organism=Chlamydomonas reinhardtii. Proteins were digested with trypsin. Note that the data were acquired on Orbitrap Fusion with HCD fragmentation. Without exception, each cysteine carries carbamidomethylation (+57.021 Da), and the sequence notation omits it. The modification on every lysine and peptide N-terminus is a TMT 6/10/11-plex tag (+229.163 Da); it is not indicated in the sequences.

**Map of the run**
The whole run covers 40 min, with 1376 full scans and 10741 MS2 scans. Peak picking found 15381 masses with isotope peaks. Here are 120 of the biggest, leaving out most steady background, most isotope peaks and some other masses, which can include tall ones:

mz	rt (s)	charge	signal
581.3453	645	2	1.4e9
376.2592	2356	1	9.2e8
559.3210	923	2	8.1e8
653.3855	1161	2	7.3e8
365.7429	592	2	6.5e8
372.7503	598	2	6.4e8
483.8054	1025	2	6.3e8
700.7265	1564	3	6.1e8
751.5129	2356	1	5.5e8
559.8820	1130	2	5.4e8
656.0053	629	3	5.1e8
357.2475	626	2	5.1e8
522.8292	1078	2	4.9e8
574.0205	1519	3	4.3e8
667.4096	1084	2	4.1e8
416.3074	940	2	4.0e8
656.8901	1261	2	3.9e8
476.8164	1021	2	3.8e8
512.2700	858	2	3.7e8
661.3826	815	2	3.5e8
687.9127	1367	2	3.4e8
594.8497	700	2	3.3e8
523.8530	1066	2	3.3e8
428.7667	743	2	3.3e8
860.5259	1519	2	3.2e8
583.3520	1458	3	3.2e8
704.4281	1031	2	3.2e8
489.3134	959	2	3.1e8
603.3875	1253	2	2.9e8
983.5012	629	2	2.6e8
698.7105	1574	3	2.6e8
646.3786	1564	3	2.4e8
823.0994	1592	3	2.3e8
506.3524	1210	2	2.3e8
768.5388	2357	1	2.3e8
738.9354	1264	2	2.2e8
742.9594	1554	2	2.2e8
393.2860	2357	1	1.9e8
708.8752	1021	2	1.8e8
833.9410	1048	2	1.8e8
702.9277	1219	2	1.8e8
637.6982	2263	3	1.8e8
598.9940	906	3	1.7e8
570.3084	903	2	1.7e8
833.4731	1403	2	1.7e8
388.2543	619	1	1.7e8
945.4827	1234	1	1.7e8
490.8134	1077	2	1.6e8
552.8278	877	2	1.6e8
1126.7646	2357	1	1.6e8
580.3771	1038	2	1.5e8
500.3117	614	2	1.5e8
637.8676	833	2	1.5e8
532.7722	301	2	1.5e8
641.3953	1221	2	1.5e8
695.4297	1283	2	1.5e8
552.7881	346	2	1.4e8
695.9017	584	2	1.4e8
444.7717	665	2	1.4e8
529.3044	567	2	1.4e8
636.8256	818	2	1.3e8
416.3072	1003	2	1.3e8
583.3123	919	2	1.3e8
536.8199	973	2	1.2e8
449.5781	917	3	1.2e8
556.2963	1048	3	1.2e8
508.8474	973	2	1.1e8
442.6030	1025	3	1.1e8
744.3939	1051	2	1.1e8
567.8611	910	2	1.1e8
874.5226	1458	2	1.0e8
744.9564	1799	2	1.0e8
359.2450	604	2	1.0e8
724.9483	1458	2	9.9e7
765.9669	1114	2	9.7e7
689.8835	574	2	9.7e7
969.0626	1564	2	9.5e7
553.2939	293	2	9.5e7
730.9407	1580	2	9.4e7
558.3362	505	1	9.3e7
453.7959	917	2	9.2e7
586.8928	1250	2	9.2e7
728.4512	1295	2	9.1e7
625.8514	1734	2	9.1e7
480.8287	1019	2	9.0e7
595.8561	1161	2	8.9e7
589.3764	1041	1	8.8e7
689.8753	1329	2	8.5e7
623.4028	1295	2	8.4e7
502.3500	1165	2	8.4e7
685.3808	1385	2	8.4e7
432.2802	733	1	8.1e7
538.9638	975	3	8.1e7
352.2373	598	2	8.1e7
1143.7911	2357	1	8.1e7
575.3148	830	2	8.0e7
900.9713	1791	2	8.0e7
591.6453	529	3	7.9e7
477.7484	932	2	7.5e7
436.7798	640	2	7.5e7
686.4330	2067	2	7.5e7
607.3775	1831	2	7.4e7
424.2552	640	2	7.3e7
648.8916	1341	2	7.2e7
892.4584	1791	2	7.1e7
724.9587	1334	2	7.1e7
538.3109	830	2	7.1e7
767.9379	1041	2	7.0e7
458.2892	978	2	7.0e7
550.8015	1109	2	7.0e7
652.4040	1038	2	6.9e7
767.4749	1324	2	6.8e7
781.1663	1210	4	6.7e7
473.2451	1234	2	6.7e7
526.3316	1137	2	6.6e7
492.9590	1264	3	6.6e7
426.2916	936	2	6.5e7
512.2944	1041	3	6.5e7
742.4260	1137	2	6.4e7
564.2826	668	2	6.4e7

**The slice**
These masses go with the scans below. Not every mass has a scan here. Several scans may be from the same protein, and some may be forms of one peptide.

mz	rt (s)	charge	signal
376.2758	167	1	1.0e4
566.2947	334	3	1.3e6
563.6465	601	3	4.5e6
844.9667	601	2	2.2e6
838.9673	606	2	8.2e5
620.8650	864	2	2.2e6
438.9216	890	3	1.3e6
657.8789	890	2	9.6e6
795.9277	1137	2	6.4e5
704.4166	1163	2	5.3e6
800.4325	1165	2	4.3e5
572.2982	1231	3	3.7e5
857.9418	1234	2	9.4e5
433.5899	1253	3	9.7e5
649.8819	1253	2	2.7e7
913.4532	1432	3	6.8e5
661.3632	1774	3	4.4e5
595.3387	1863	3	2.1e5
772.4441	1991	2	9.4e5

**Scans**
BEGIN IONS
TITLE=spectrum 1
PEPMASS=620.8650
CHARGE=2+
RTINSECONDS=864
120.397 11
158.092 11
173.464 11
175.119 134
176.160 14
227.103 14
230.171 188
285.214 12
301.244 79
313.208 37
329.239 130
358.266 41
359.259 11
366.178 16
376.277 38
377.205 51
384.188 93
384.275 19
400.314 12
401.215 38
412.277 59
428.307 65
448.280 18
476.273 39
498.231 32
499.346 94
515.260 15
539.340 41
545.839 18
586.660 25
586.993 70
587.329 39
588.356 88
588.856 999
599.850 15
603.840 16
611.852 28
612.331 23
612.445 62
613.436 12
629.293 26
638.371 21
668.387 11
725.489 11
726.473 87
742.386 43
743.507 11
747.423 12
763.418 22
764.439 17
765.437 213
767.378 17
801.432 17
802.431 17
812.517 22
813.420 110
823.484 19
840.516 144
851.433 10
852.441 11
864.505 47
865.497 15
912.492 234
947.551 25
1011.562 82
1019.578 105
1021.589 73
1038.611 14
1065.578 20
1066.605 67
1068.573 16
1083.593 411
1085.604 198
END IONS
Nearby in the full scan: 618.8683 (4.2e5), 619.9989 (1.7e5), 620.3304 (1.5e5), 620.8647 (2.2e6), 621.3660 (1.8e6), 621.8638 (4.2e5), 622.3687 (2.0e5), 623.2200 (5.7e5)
Top hit: VVAINNPER
Probability correct: 99%
Source protein: Myosin heavy chain (CHLRE_16g658650v5, A0A2K3CTD1)
Fragment ions: 158.09 = y1-17, 175.12 = y1, 230.17 = intact tag, 301.24 = a1, 329.24 = b1, 384.19 = y3-17, 400.31 = a2, 401.22 = y3, 428.31 = b2, 498.23 = y4-17, 499.35 = b3, 515.26 = y4, 726.47 = b5, 742.39 = y6, 812.52 = a6, 813.42 = y7, 823.48 = b6-17, 840.52 = b6, 912.49 = y8, 1038.61 = a8, 1066.61 = b8

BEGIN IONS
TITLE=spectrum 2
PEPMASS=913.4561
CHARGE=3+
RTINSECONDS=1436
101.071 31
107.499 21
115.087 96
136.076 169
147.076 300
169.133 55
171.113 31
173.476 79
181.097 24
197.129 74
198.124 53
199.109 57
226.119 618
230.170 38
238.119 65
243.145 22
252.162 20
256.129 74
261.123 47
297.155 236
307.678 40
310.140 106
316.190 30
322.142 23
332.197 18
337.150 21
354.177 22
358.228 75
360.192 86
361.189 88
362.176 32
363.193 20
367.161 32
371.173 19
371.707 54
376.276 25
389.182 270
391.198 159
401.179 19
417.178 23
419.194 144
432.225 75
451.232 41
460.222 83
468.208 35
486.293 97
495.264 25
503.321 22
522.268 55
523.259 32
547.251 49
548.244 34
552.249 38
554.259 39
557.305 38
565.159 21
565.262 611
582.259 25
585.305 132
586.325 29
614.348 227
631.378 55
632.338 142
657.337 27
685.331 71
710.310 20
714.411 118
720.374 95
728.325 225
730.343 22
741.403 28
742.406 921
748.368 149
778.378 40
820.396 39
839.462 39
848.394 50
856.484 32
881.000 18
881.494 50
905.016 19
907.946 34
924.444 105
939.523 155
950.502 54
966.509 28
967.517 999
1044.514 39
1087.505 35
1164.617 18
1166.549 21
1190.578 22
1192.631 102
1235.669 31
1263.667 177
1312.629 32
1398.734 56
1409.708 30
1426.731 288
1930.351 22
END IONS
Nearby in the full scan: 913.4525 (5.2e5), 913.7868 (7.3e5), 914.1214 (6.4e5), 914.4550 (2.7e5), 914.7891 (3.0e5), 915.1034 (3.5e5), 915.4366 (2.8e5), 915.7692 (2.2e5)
Top hit: QQQQPQPQAYPQYPVYPTGYQ
Probability correct: 99%
Source protein: Kringle domain-containing protein (CHLRE_05g240900v5, A0A2K3DT71)
Fragment ions: 101.07 = imm Q, 136.08 = imm Y, 147.08 = y1, 169.13 = int. PV-28, 171.11 = int. PT-28, 181.10 = int. PT-18, 197.13 = int. PV, 198.12 = int. QP-28, 199.11 = int. PT, 226.12 = int. QP, 230.17 = intact tag, 238.12 = int. PTG-18, 256.13 = int. PTG, 261.12 = int. YP, 297.16 = int. PQA, 310.14 = y2, 322.14 = int. TGY, 354.18 = int. QQP, 358.23 = b1, 360.19 = int. YPV, 367.16 = y3, 389.18 = int. YPQ, 419.19 = int. YPTG, 451.23 = int. QPQP, 460.22 = int. PQAY, 468.21 = y4, 486.29 = b2, 522.27 = int. PQPQA, 523.26 = int. YPVY, 547.25 = y5-18, 552.25 = int. YPQY, 565.26 = y5, 585.31 = int. PQYPV, 614.35 = b3, 685.33 = int. PQPQAY, 710.31 = y6-18, 714.41 = a4, 728.33 = y6, 742.41 = b4, 748.37 = int. PQYPVY, 839.46 = b5, 924.44 = y8, 939.52 = a6, 967.52 = b6, 1087.51 = y9, 1192.63 = b8, 1235.67 = a9, 1263.67 = b9, 1312.63 = y11, 1398.73 = a10, 1409.71 = b10-17, 1426.73 = b10

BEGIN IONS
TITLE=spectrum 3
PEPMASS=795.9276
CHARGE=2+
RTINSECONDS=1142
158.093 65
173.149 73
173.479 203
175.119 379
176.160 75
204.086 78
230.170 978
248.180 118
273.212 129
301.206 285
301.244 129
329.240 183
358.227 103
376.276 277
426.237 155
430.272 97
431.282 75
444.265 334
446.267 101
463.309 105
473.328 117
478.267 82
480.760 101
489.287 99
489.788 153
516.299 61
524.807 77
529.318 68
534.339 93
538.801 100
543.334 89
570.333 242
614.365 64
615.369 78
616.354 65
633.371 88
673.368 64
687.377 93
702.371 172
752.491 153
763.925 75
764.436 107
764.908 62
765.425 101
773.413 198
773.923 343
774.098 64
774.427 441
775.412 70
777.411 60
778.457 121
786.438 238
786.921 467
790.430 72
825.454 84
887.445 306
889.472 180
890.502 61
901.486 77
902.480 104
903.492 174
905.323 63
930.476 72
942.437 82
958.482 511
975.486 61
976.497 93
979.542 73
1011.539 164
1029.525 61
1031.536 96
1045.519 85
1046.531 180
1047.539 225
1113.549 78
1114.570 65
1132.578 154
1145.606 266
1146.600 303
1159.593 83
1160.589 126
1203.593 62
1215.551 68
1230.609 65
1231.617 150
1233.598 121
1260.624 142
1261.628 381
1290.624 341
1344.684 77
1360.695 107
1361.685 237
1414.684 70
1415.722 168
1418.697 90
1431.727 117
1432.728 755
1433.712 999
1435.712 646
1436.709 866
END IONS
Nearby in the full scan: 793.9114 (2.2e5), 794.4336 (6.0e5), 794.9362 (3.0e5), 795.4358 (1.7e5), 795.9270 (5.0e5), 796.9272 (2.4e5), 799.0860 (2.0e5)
Top hit: AGTGGEANAPFTLR
Probability correct: 99%
Source protein: Uncharacterized protein (CHLRE_05g244350v5, A0A2K3DS89)
Fragment ions: 158.09 = y1-17, 175.12 = y1, 230.17 = intact tag, 273.21 = a1, 301.21 = b1, 358.23 = b2, 431.28 = a3, 516.30 = b4, 615.37 = y5-18, 616.35 = y5-17, 633.37 = y5, 687.38 = y6-17, 702.37 = b6, 773.41 = b7, 786.92 = precursor-18^2, 887.45 = b8, 889.47 = y8, 958.48 = b9, 1114.57 = y11-18, 1132.58 = y11, 1233.60 = y12, 1290.62 = y13

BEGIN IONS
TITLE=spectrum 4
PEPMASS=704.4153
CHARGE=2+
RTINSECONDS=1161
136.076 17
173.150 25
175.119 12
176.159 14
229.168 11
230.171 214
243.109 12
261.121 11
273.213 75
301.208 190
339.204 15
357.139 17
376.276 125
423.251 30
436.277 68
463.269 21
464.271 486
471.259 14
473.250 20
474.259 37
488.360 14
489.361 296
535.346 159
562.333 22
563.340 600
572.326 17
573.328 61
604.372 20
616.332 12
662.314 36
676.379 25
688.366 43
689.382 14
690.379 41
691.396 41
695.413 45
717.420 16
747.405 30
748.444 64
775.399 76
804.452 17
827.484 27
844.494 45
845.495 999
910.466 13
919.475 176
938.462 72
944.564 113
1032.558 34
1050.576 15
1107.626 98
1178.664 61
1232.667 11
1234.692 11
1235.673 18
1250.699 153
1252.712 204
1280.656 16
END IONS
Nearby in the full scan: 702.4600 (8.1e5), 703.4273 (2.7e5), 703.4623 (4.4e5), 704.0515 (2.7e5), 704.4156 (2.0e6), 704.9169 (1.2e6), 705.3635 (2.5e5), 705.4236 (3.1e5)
Top hit: AYVPGSDLK
Probability correct: 99%
Source protein: Kringle domain-containing protein (CHLRE_05g240900v5, A0A2K3DT71)
Fragment ions: 136.08 = imm Y, 230.17 = intact tag, 273.21 = a1, 301.21 = b1, 357.14 = int. PGSD, 376.28 = y1, 423.25 = y6^2, 436.28 = a2, 464.27 = b2, 489.36 = y2, 535.35 = a3, 563.34 = b3, 695.41 = precursor-18^2, 717.42 = b5, 748.44 = y5, 804.45 = b6, 827.48 = y6-18, 845.50 = y6, 919.48 = b7, 944.56 = y7, 1032.56 = b8, 1107.63 = y8

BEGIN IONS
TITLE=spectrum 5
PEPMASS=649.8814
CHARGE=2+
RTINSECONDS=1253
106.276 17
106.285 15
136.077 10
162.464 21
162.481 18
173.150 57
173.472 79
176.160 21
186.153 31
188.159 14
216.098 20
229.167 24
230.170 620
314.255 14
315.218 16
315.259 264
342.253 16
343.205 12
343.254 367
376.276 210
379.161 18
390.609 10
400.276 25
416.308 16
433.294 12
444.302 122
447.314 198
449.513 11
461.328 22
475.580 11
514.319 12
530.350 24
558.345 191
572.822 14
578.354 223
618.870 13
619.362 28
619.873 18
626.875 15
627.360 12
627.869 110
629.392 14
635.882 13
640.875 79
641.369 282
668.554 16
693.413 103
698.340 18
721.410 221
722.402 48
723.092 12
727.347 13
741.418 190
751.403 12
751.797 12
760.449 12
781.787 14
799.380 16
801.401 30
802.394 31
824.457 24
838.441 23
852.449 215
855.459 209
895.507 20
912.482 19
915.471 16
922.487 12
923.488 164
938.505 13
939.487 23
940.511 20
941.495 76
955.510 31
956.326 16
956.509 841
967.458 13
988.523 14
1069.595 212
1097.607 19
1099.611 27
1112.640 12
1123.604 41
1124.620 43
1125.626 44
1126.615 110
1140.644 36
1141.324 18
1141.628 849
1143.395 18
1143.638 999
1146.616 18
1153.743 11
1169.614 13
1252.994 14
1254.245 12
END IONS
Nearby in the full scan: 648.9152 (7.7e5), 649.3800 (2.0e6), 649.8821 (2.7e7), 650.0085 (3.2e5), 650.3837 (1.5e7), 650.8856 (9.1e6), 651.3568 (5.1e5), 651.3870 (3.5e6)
Top hit: ITNYMAK
Probability correct: 99%
Source protein: Kringle domain-containing protein (CHLRE_05g240900v5, A0A2K3DT71)
Fragment ions: 136.08 = imm Y, 216.10 = int. TN, 230.17 = intact tag, 315.26 = a1, 343.25 = b1, 376.28 = y1, 379.16 = int. TNY, 416.31 = a2, 444.30 = b2, 447.31 = y2, 530.35 = a3, 558.35 = b3, 578.35 = y3, 640.88 = precursor-18^2, 641.37 = precursor-17^2, 693.41 = a4, 721.41 = b4, 741.42 = y4, 824.46 = a5, 838.44 = y5-17, 852.45 = b5, 855.46 = y5, 923.49 = b6, 938.51 = y6-18, 939.49 = y6-17, 956.51 = y6

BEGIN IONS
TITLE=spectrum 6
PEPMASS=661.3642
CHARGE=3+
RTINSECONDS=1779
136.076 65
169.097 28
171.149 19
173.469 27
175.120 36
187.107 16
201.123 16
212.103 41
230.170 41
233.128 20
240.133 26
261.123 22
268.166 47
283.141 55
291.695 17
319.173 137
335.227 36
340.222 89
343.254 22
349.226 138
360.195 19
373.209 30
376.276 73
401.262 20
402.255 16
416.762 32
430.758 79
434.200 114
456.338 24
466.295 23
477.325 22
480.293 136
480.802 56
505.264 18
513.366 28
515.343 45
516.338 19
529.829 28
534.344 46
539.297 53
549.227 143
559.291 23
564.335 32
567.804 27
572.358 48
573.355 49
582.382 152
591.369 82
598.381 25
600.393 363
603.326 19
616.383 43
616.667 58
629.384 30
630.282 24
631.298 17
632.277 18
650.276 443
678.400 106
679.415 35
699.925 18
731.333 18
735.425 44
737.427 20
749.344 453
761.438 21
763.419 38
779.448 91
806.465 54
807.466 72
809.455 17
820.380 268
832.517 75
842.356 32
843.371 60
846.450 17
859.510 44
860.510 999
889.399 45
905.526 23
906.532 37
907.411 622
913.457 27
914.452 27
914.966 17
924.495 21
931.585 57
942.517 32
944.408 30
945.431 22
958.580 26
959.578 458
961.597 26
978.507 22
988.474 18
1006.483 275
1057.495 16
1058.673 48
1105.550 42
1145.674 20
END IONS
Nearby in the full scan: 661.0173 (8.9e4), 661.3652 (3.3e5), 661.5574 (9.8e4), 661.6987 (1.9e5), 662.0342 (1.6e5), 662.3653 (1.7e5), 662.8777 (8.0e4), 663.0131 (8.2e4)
Top hit: LIGTPYVVSAVTDDSGR picked at isotope +3
Probability correct: 99%
Source protein: C-type lectin domain-containing protein (CHLRE_10g451600v5, A0A2K3DB77)
Fragment ions: 136.08 = imm Y, 175.12 = y1, 230.17 = intact tag, 319.17 = y3, 343.25 = b1, 434.20 = y4, 456.34 = b2, 549.23 = y5, 650.28 = y6, 731.33 = y7-18, 749.34 = y7, 820.38 = y8, 889.40 = y9-18, 907.41 = y9, 988.47 = y10-18, 1006.48 = y10, 1105.55 = y11

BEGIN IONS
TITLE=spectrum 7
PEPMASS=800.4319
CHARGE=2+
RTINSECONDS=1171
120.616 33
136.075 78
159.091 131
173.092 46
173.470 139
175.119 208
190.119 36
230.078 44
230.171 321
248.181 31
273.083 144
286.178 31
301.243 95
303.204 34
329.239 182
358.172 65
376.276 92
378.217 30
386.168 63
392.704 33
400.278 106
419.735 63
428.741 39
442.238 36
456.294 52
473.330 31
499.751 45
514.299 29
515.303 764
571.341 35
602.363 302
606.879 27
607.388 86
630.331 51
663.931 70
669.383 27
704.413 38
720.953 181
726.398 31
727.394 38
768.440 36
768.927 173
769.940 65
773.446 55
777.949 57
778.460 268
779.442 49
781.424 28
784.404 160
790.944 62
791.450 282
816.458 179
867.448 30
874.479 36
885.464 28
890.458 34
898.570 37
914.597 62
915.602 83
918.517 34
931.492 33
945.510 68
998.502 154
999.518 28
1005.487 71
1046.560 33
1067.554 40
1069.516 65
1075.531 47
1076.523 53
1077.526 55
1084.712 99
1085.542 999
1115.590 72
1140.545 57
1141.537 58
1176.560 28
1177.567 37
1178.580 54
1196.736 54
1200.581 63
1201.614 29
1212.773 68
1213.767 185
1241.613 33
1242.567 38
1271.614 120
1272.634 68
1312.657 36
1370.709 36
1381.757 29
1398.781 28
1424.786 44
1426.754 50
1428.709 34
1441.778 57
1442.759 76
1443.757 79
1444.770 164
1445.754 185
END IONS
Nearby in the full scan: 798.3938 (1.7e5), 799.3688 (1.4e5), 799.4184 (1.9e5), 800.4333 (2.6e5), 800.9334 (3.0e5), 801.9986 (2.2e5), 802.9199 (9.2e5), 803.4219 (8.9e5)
Top hit: VADPGDVDAATALR
Probability correct: 99%
Source protein: Kringle domain-containing protein (CHLRE_05g240900v5, A0A2K3DT71)
Fragment ions: 175.12 = y1, 230.17 = intact tag, 286.18 = int. TAL, 301.24 = a1, 329.24 = b1, 400.28 = b2, 514.30 = y5-17, 515.30 = b3, 602.36 = y6, 669.38 = b5, 784.40 = b6, 816.46 = y8, 931.49 = y9, 998.50 = b8, 1067.55 = y11-18, 1069.52 = b9, 1085.54 = y11, 1200.58 = y12, 1241.61 = b11, 1271.61 = y13, 1312.66 = b12

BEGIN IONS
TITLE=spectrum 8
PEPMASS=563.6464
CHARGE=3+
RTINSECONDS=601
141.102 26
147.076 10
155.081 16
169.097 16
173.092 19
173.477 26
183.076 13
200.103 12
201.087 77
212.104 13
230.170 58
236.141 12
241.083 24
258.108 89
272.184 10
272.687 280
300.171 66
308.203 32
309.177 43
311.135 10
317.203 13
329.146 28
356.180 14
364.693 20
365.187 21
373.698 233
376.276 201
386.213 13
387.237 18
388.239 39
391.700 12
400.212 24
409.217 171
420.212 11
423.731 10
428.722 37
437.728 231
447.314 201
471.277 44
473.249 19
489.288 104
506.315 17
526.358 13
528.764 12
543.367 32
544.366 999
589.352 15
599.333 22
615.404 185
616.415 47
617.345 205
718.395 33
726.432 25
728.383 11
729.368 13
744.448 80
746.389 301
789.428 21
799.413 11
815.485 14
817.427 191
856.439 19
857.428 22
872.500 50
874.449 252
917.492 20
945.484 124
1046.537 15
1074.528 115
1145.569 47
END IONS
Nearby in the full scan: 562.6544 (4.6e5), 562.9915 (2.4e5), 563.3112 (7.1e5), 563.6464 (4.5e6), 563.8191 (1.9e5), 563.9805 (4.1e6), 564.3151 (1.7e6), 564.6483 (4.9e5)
Top hit: SATQEAGAEAPAK
Probability correct: 99%
Source protein: a variant or close relative of Histone H2B.3 (P54346)
Fragment ions: 141.10 = int. AP-28, 155.08 = int. AT-18, 169.10 = int. AP, 173.09 = int. AT, 183.08 = int. EA-18, 200.10 = int. AGA, 201.09 = int. EA, 230.17 = intact tag, 258.11 = int. QE, 272.69 = y3^2, 308.20 = y4^2, 311.14 = int. QEA-18, 317.20 = b1, 329.15 = int. QEA, 376.28 = y1, 388.24 = b2, 447.31 = y2, 471.28 = b3-18, 489.29 = b3, 526.36 = y3-18, 544.37 = y3, 589.35 = a4, 599.33 = b4-18, 615.40 = y4, 617.35 = b4, 718.40 = a5, 726.43 = y5-18, 728.38 = b5-18, 729.37 = b5-17, 744.45 = y5, 746.39 = b5, 789.43 = a6, 799.41 = b6-18, 815.49 = y6, 817.43 = b6, 856.44 = b7-18, 857.43 = b7-17, 872.50 = y7, 874.45 = b7, 917.49 = a8, 945.48 = b8, 1046.54 = a9, 1074.53 = b9, 1145.57 = b10

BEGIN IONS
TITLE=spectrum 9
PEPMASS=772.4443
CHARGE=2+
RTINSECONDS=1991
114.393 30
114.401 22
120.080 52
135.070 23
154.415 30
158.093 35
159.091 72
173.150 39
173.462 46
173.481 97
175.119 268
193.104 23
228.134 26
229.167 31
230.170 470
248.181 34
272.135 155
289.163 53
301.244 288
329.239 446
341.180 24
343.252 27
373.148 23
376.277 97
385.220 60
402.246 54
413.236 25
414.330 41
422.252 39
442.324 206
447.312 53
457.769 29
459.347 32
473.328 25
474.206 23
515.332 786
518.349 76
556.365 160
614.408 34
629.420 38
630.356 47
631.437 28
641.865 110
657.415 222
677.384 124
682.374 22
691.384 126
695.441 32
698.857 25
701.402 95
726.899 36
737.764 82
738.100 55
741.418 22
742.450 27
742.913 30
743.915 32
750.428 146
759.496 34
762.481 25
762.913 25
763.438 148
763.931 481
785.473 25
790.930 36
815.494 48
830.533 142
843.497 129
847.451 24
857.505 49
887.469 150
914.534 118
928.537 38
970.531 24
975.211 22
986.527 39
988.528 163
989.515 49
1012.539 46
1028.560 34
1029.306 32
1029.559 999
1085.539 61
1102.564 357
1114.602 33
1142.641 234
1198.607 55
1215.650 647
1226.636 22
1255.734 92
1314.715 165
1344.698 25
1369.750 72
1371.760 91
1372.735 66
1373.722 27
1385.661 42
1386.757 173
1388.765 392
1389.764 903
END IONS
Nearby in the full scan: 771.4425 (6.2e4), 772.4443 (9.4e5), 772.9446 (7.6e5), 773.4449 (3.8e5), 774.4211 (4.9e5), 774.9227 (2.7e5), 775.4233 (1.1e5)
Top hit: VLNTWADIINR
Probability correct: 99%
Source protein: Photosystem II protein D1 (psbA, P07753)
Fragment ions: 158.09 = y1-17, 159.09 = imm W, 175.12 = y1, 228.13 = int. LN, 230.17 = intact tag, 272.14 = y2-17, 289.16 = y2, 301.24 = a1, 329.24 = b1, 385.22 = y3-17, 402.25 = y3, 414.33 = a2, 442.32 = b2, 515.33 = y4, 556.37 = b3, 629.42 = a4, 630.36 = y5, 657.42 = b4, 701.40 = y6, 763.44 = precursor-18^2, 763.93 = precursor-17^2, 815.49 = a5, 843.50 = b5, 887.47 = y7, 914.53 = b6, 988.53 = y8, 1012.54 = b7-17, 1029.56 = b7, 1085.54 = y9-17, 1102.56 = y9, 1142.64 = b8, 1215.65 = y10, 1255.73 = b9

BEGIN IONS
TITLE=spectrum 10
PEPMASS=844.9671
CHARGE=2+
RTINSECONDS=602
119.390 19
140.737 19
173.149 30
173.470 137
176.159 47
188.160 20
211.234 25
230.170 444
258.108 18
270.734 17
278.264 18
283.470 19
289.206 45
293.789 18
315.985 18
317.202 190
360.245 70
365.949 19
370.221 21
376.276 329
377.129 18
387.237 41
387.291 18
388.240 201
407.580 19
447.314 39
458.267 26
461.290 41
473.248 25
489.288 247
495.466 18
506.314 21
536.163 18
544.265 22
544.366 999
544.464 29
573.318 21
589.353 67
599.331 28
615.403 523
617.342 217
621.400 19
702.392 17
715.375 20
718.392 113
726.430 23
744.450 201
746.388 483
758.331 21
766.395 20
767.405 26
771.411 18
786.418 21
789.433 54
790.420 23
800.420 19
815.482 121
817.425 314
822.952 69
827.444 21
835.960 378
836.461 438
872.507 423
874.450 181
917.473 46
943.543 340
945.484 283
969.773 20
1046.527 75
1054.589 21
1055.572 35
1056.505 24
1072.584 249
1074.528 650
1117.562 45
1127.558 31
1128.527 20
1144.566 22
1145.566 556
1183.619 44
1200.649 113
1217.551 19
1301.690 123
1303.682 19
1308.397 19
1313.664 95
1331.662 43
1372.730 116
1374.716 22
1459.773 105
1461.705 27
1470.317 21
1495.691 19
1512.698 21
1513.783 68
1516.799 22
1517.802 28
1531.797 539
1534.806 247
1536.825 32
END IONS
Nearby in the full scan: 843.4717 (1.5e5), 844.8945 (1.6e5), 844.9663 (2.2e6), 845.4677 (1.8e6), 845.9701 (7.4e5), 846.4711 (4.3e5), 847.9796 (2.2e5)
Same neutral mass as scan 8, at another charge and at about the same time. Recurring here: scan 8's b10, y1, y2, y3, y4, y5, y6 and y7.
Top hit: SATQEAGAEAPAK
Probability correct: 99%
Source protein: a variant or close relative of Histone H2B.3 (P54346)
Fragment ions: 230.17 = intact tag, 258.11 = int. QE, 289.21 = a1, 317.20 = b1, 360.25 = a2, 376.28 = y1, 388.24 = b2, 447.31 = y2, 461.29 = a3, 489.29 = b3, 544.37 = y3, 589.35 = a4, 599.33 = b4-18, 615.40 = y4, 617.34 = b4, 718.39 = a5, 726.43 = y5-18, 744.45 = y5, 746.39 = b5, 789.43 = a6, 815.48 = y6, 817.43 = b6, 835.96 = precursor-18^2, 836.46 = precursor-17^2, 872.51 = y7, 874.45 = b7, 943.54 = y8, 945.48 = b8, 1046.53 = a9, 1072.58 = y9, 1074.53 = b9, 1127.56 = b10-18, 1145.57 = b10, 1183.62 = y10-17, 1200.65 = y10, 1301.69 = y11, 1313.66 = b12, 1372.73 = y12

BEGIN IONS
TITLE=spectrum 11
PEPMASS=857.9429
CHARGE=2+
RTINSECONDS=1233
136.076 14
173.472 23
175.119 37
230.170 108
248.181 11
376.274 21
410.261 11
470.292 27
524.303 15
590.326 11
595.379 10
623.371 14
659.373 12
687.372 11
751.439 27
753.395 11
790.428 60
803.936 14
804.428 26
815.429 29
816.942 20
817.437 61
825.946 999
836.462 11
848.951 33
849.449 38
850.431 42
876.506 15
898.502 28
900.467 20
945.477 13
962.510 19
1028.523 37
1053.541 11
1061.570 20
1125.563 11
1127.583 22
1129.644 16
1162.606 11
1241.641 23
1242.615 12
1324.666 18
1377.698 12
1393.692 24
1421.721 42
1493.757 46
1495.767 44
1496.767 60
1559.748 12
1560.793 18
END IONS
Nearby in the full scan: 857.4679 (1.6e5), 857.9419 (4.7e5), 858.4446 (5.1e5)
Top hit: PM(+15.99)NVQFYTSQVR
Probability correct: 85%
Other possibilities: another sequence or form (15%)
Source protein: Kringle domain-containing protein (CHLRE_05g240900v5, A0A2K3DT71)
Fragment ions: 136.08 = imm Y, 175.12 = y1, 230.17 = intact tag, 410.26 = b2-64, 524.30 = b3-64, 590.33 = y5, 623.37 = b4-64, 659.37 = a4, 687.37 = b4, 753.40 = y6, 815.43 = b5, 825.95 = precursor-64^2, 848.95 = precursor-18^2, 849.45 = precursor-18^2 13C, 898.50 = b6-64, 900.47 = y7, 945.48 = b6-17, 962.51 = b6, 1028.52 = y8, 1061.57 = b7-64, 1125.56 = b7, 1127.58 = y9, 1162.61 = b8-64, 1241.64 = y10, 1324.67 = y11-64, 1377.70 = b10-64

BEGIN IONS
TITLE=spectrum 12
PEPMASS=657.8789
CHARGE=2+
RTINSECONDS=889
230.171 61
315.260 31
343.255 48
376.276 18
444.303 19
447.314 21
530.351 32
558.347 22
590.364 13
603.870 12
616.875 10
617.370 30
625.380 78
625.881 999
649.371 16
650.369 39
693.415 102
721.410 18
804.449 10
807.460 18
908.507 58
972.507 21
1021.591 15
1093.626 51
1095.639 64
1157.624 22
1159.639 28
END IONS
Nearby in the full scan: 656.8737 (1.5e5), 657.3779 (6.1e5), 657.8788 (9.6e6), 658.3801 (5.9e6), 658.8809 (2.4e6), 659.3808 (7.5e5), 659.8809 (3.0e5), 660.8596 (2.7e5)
Against scan 5, this peptide measures about 16.00 Da heavier. The peaks in common include scan 5's b1, b2, b3, b4, y1 and y2. Moved by the same mass: scan 5's y6 to 972.51.
Top hit: ITNYM(+15.99)AK
Probability correct: 90%
Source protein: Kringle domain-containing protein (CHLRE_05g240900v5, A0A2K3DT71)
Fragment ions: 230.17 = intact tag, 315.26 = a1, 343.26 = b1, 376.28 = y1, 444.30 = b2, 447.31 = y2, 530.35 = a3, 558.35 = b3, 625.88 = precursor-64^2, 649.37 = precursor-17^2, 693.42 = a4, 721.41 = b4, 804.45 = b5-64, 807.46 = y5-64, 908.51 = y6-64, 972.51 = y6

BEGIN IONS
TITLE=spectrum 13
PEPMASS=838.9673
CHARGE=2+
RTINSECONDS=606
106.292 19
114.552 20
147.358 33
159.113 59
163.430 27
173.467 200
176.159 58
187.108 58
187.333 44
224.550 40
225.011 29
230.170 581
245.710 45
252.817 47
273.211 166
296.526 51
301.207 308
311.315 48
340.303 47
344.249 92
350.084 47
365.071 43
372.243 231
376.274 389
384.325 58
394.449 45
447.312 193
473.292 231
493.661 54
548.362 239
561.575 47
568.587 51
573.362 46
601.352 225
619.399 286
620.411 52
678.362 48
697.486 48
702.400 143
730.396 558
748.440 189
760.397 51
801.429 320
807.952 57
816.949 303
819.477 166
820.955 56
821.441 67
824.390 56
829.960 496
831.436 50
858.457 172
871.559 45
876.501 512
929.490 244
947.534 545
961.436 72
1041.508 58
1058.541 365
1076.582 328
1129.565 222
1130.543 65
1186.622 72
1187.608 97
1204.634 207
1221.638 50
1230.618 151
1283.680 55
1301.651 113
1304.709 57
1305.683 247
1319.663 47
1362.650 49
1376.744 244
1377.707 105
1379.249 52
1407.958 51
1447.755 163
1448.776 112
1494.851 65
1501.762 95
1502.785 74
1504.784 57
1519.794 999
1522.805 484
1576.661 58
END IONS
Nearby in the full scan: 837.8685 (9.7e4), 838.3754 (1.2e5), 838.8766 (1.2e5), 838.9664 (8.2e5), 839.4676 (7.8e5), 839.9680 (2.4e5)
Top hit: AATQEAGAEATAK
Probability correct: 99%
Source protein: a variant or close relative of Histone H2B.3 (P54346)
Fragment ions: 230.17 = intact tag, 273.21 = a1, 301.21 = b1, 344.25 = a2, 372.24 = b2, 376.27 = y1, 447.31 = y2, 473.29 = b3, 548.36 = y3, 601.35 = b4, 619.40 = y4, 702.40 = a5, 730.40 = b5, 748.44 = y5, 801.43 = b6, 819.48 = y6, 829.96 = precursor-18^2, 858.46 = b7, 876.50 = y7, 929.49 = b8, 947.53 = y8, 1041.51 = b9-17, 1058.54 = b9, 1076.58 = y9, 1129.57 = b10, 1186.62 = y10-18, 1187.61 = y10-17, 1204.63 = y10, 1230.62 = b11, 1301.65 = b12, 1305.68 = y11, 1376.74 = y12

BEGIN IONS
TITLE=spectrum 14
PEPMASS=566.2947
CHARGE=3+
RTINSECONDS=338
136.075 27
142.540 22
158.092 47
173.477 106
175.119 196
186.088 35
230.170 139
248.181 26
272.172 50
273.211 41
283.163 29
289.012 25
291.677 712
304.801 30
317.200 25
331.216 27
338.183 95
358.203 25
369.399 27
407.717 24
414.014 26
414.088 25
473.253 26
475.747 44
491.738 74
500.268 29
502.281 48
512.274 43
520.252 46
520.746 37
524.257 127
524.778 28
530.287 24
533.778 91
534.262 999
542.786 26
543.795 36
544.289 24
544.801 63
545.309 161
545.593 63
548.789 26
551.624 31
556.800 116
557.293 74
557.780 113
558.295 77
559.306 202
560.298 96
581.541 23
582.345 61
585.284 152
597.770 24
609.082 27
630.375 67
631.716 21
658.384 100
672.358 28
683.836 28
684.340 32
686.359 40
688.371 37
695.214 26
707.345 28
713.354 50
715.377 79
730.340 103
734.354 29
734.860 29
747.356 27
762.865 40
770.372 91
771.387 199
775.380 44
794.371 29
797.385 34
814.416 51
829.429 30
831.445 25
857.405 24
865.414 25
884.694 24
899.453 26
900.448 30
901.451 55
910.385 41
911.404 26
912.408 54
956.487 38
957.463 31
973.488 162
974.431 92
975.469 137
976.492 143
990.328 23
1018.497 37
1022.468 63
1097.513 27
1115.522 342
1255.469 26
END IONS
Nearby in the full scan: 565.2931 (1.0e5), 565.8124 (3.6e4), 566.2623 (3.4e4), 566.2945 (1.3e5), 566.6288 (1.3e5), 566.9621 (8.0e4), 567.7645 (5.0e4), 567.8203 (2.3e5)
Top hit: TGGGGVGGGGGGDGPRPR
Probability correct: 95%
Source protein: Protein kinase domain-containing protein (CHLRE_15g640750v5, A0A2K3CWE4)
Fragment ions: 158.09 = y1-17, 175.12 = y1, 230.17 = intact tag, 272.17 = y2, 283.16 = y5-17^2, 291.68 = y5^2, 331.22 = b1, 491.74 = y11^2, 502.28 = b4, 520.25 = y12^2, 559.31 = b5, 560.30 = precursor-18^3, 582.35 = y5, 630.38 = a6, 658.38 = b6, 683.84 = y17^2, 684.34 = y17^2 13C, 713.35 = b16^2, 829.43 = b9, 1022.47 = y12-17, 1097.51 = b13-18, 1115.52 = b13

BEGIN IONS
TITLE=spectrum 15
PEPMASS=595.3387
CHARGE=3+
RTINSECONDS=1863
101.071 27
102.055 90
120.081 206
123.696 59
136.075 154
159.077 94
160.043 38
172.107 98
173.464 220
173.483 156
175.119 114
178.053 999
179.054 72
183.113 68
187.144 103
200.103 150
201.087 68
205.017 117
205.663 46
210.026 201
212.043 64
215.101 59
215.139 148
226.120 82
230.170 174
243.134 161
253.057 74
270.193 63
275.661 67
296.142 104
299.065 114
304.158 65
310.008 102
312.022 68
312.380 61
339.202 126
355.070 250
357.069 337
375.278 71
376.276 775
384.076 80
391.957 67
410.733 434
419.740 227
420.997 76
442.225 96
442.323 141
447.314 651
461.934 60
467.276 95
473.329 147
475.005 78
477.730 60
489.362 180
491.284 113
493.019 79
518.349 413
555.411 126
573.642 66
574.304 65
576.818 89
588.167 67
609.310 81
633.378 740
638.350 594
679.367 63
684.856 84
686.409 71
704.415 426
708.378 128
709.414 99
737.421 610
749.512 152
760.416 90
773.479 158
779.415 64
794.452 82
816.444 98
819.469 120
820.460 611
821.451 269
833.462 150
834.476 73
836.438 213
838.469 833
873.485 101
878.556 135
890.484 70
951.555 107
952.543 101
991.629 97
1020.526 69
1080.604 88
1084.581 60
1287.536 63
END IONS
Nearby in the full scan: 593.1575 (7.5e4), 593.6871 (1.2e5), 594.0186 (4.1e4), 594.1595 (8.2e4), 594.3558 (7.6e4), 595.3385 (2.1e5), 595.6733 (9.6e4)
Top hit: no peptide assigned

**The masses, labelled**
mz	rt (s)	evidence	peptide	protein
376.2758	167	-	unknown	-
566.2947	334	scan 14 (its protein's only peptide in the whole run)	TGGGGVGGGGGGDGPRPR	Protein kinase domain-containing protein (A0A2K3CWE4) (rests on one peptide)
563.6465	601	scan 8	SATQEAGAEAPAK	a variant or close relative of Histone H2B.3 (P54346)
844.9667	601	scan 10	SATQEAGAEAPAK	a variant or close relative of Histone H2B.3 (P54346)
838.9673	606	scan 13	AATQEAGAEATAK	a variant or close relative of Histone H2B.3 (P54346)
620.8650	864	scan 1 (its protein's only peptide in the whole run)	VVAINNPER	Myosin heavy chain (A0A2K3CTD1) (rests on one peptide)
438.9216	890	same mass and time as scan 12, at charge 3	ITNYM(+15.99)AK	Kringle domain-containing protein (A0A2K3DT71)
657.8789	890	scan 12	ITNYM(+15.99)AK	Kringle domain-containing protein (A0A2K3DT71)
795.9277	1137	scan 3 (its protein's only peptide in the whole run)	AGTGGEANAPFTLR	Uncharacterized protein (A0A2K3DS89) (rests on one peptide)
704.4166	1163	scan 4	AYVPGSDLK	Kringle domain-containing protein (A0A2K3DT71)
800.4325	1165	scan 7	VADPGDVDAATALR	Kringle domain-containing protein (A0A2K3DT71)
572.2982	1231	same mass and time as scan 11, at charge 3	PM(+15.99)NVQFYTSQVR	Kringle domain-containing protein (A0A2K3DT71)
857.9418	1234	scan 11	PM(+15.99)NVQFYTSQVR	Kringle domain-containing protein (A0A2K3DT71)
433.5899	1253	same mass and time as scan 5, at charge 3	ITNYMAK	Kringle domain-containing protein (A0A2K3DT71)
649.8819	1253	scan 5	ITNYMAK	Kringle domain-containing protein (A0A2K3DT71)
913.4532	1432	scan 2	QQQQPQPQAYPQYPVYPTGYQ	Kringle domain-containing protein (A0A2K3DT71)
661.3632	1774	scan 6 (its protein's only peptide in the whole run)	LIGTPYVVSAVTDDSGR picked at isotope +3	C-type lectin domain-containing protein (A0A2K3DB77) (rests on one peptide)
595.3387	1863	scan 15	unknown	-
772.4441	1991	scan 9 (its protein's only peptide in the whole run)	VLNTWADIINR	psbA (rests on one peptide)

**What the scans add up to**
- Scans 2, 4, 5, 7, 11 and 12: 5 peptides of Kringle domain-containing protein (CHLRE_05g240900v5, A0A2K3DT71). These scans cover residues 77-90, 433-451, 518-526 and 1190-1210 of its 1210 residues.
- Scans 8, 10 and 13: 2 peptides of Histone H2B.3 (P54346) or of its close relatives.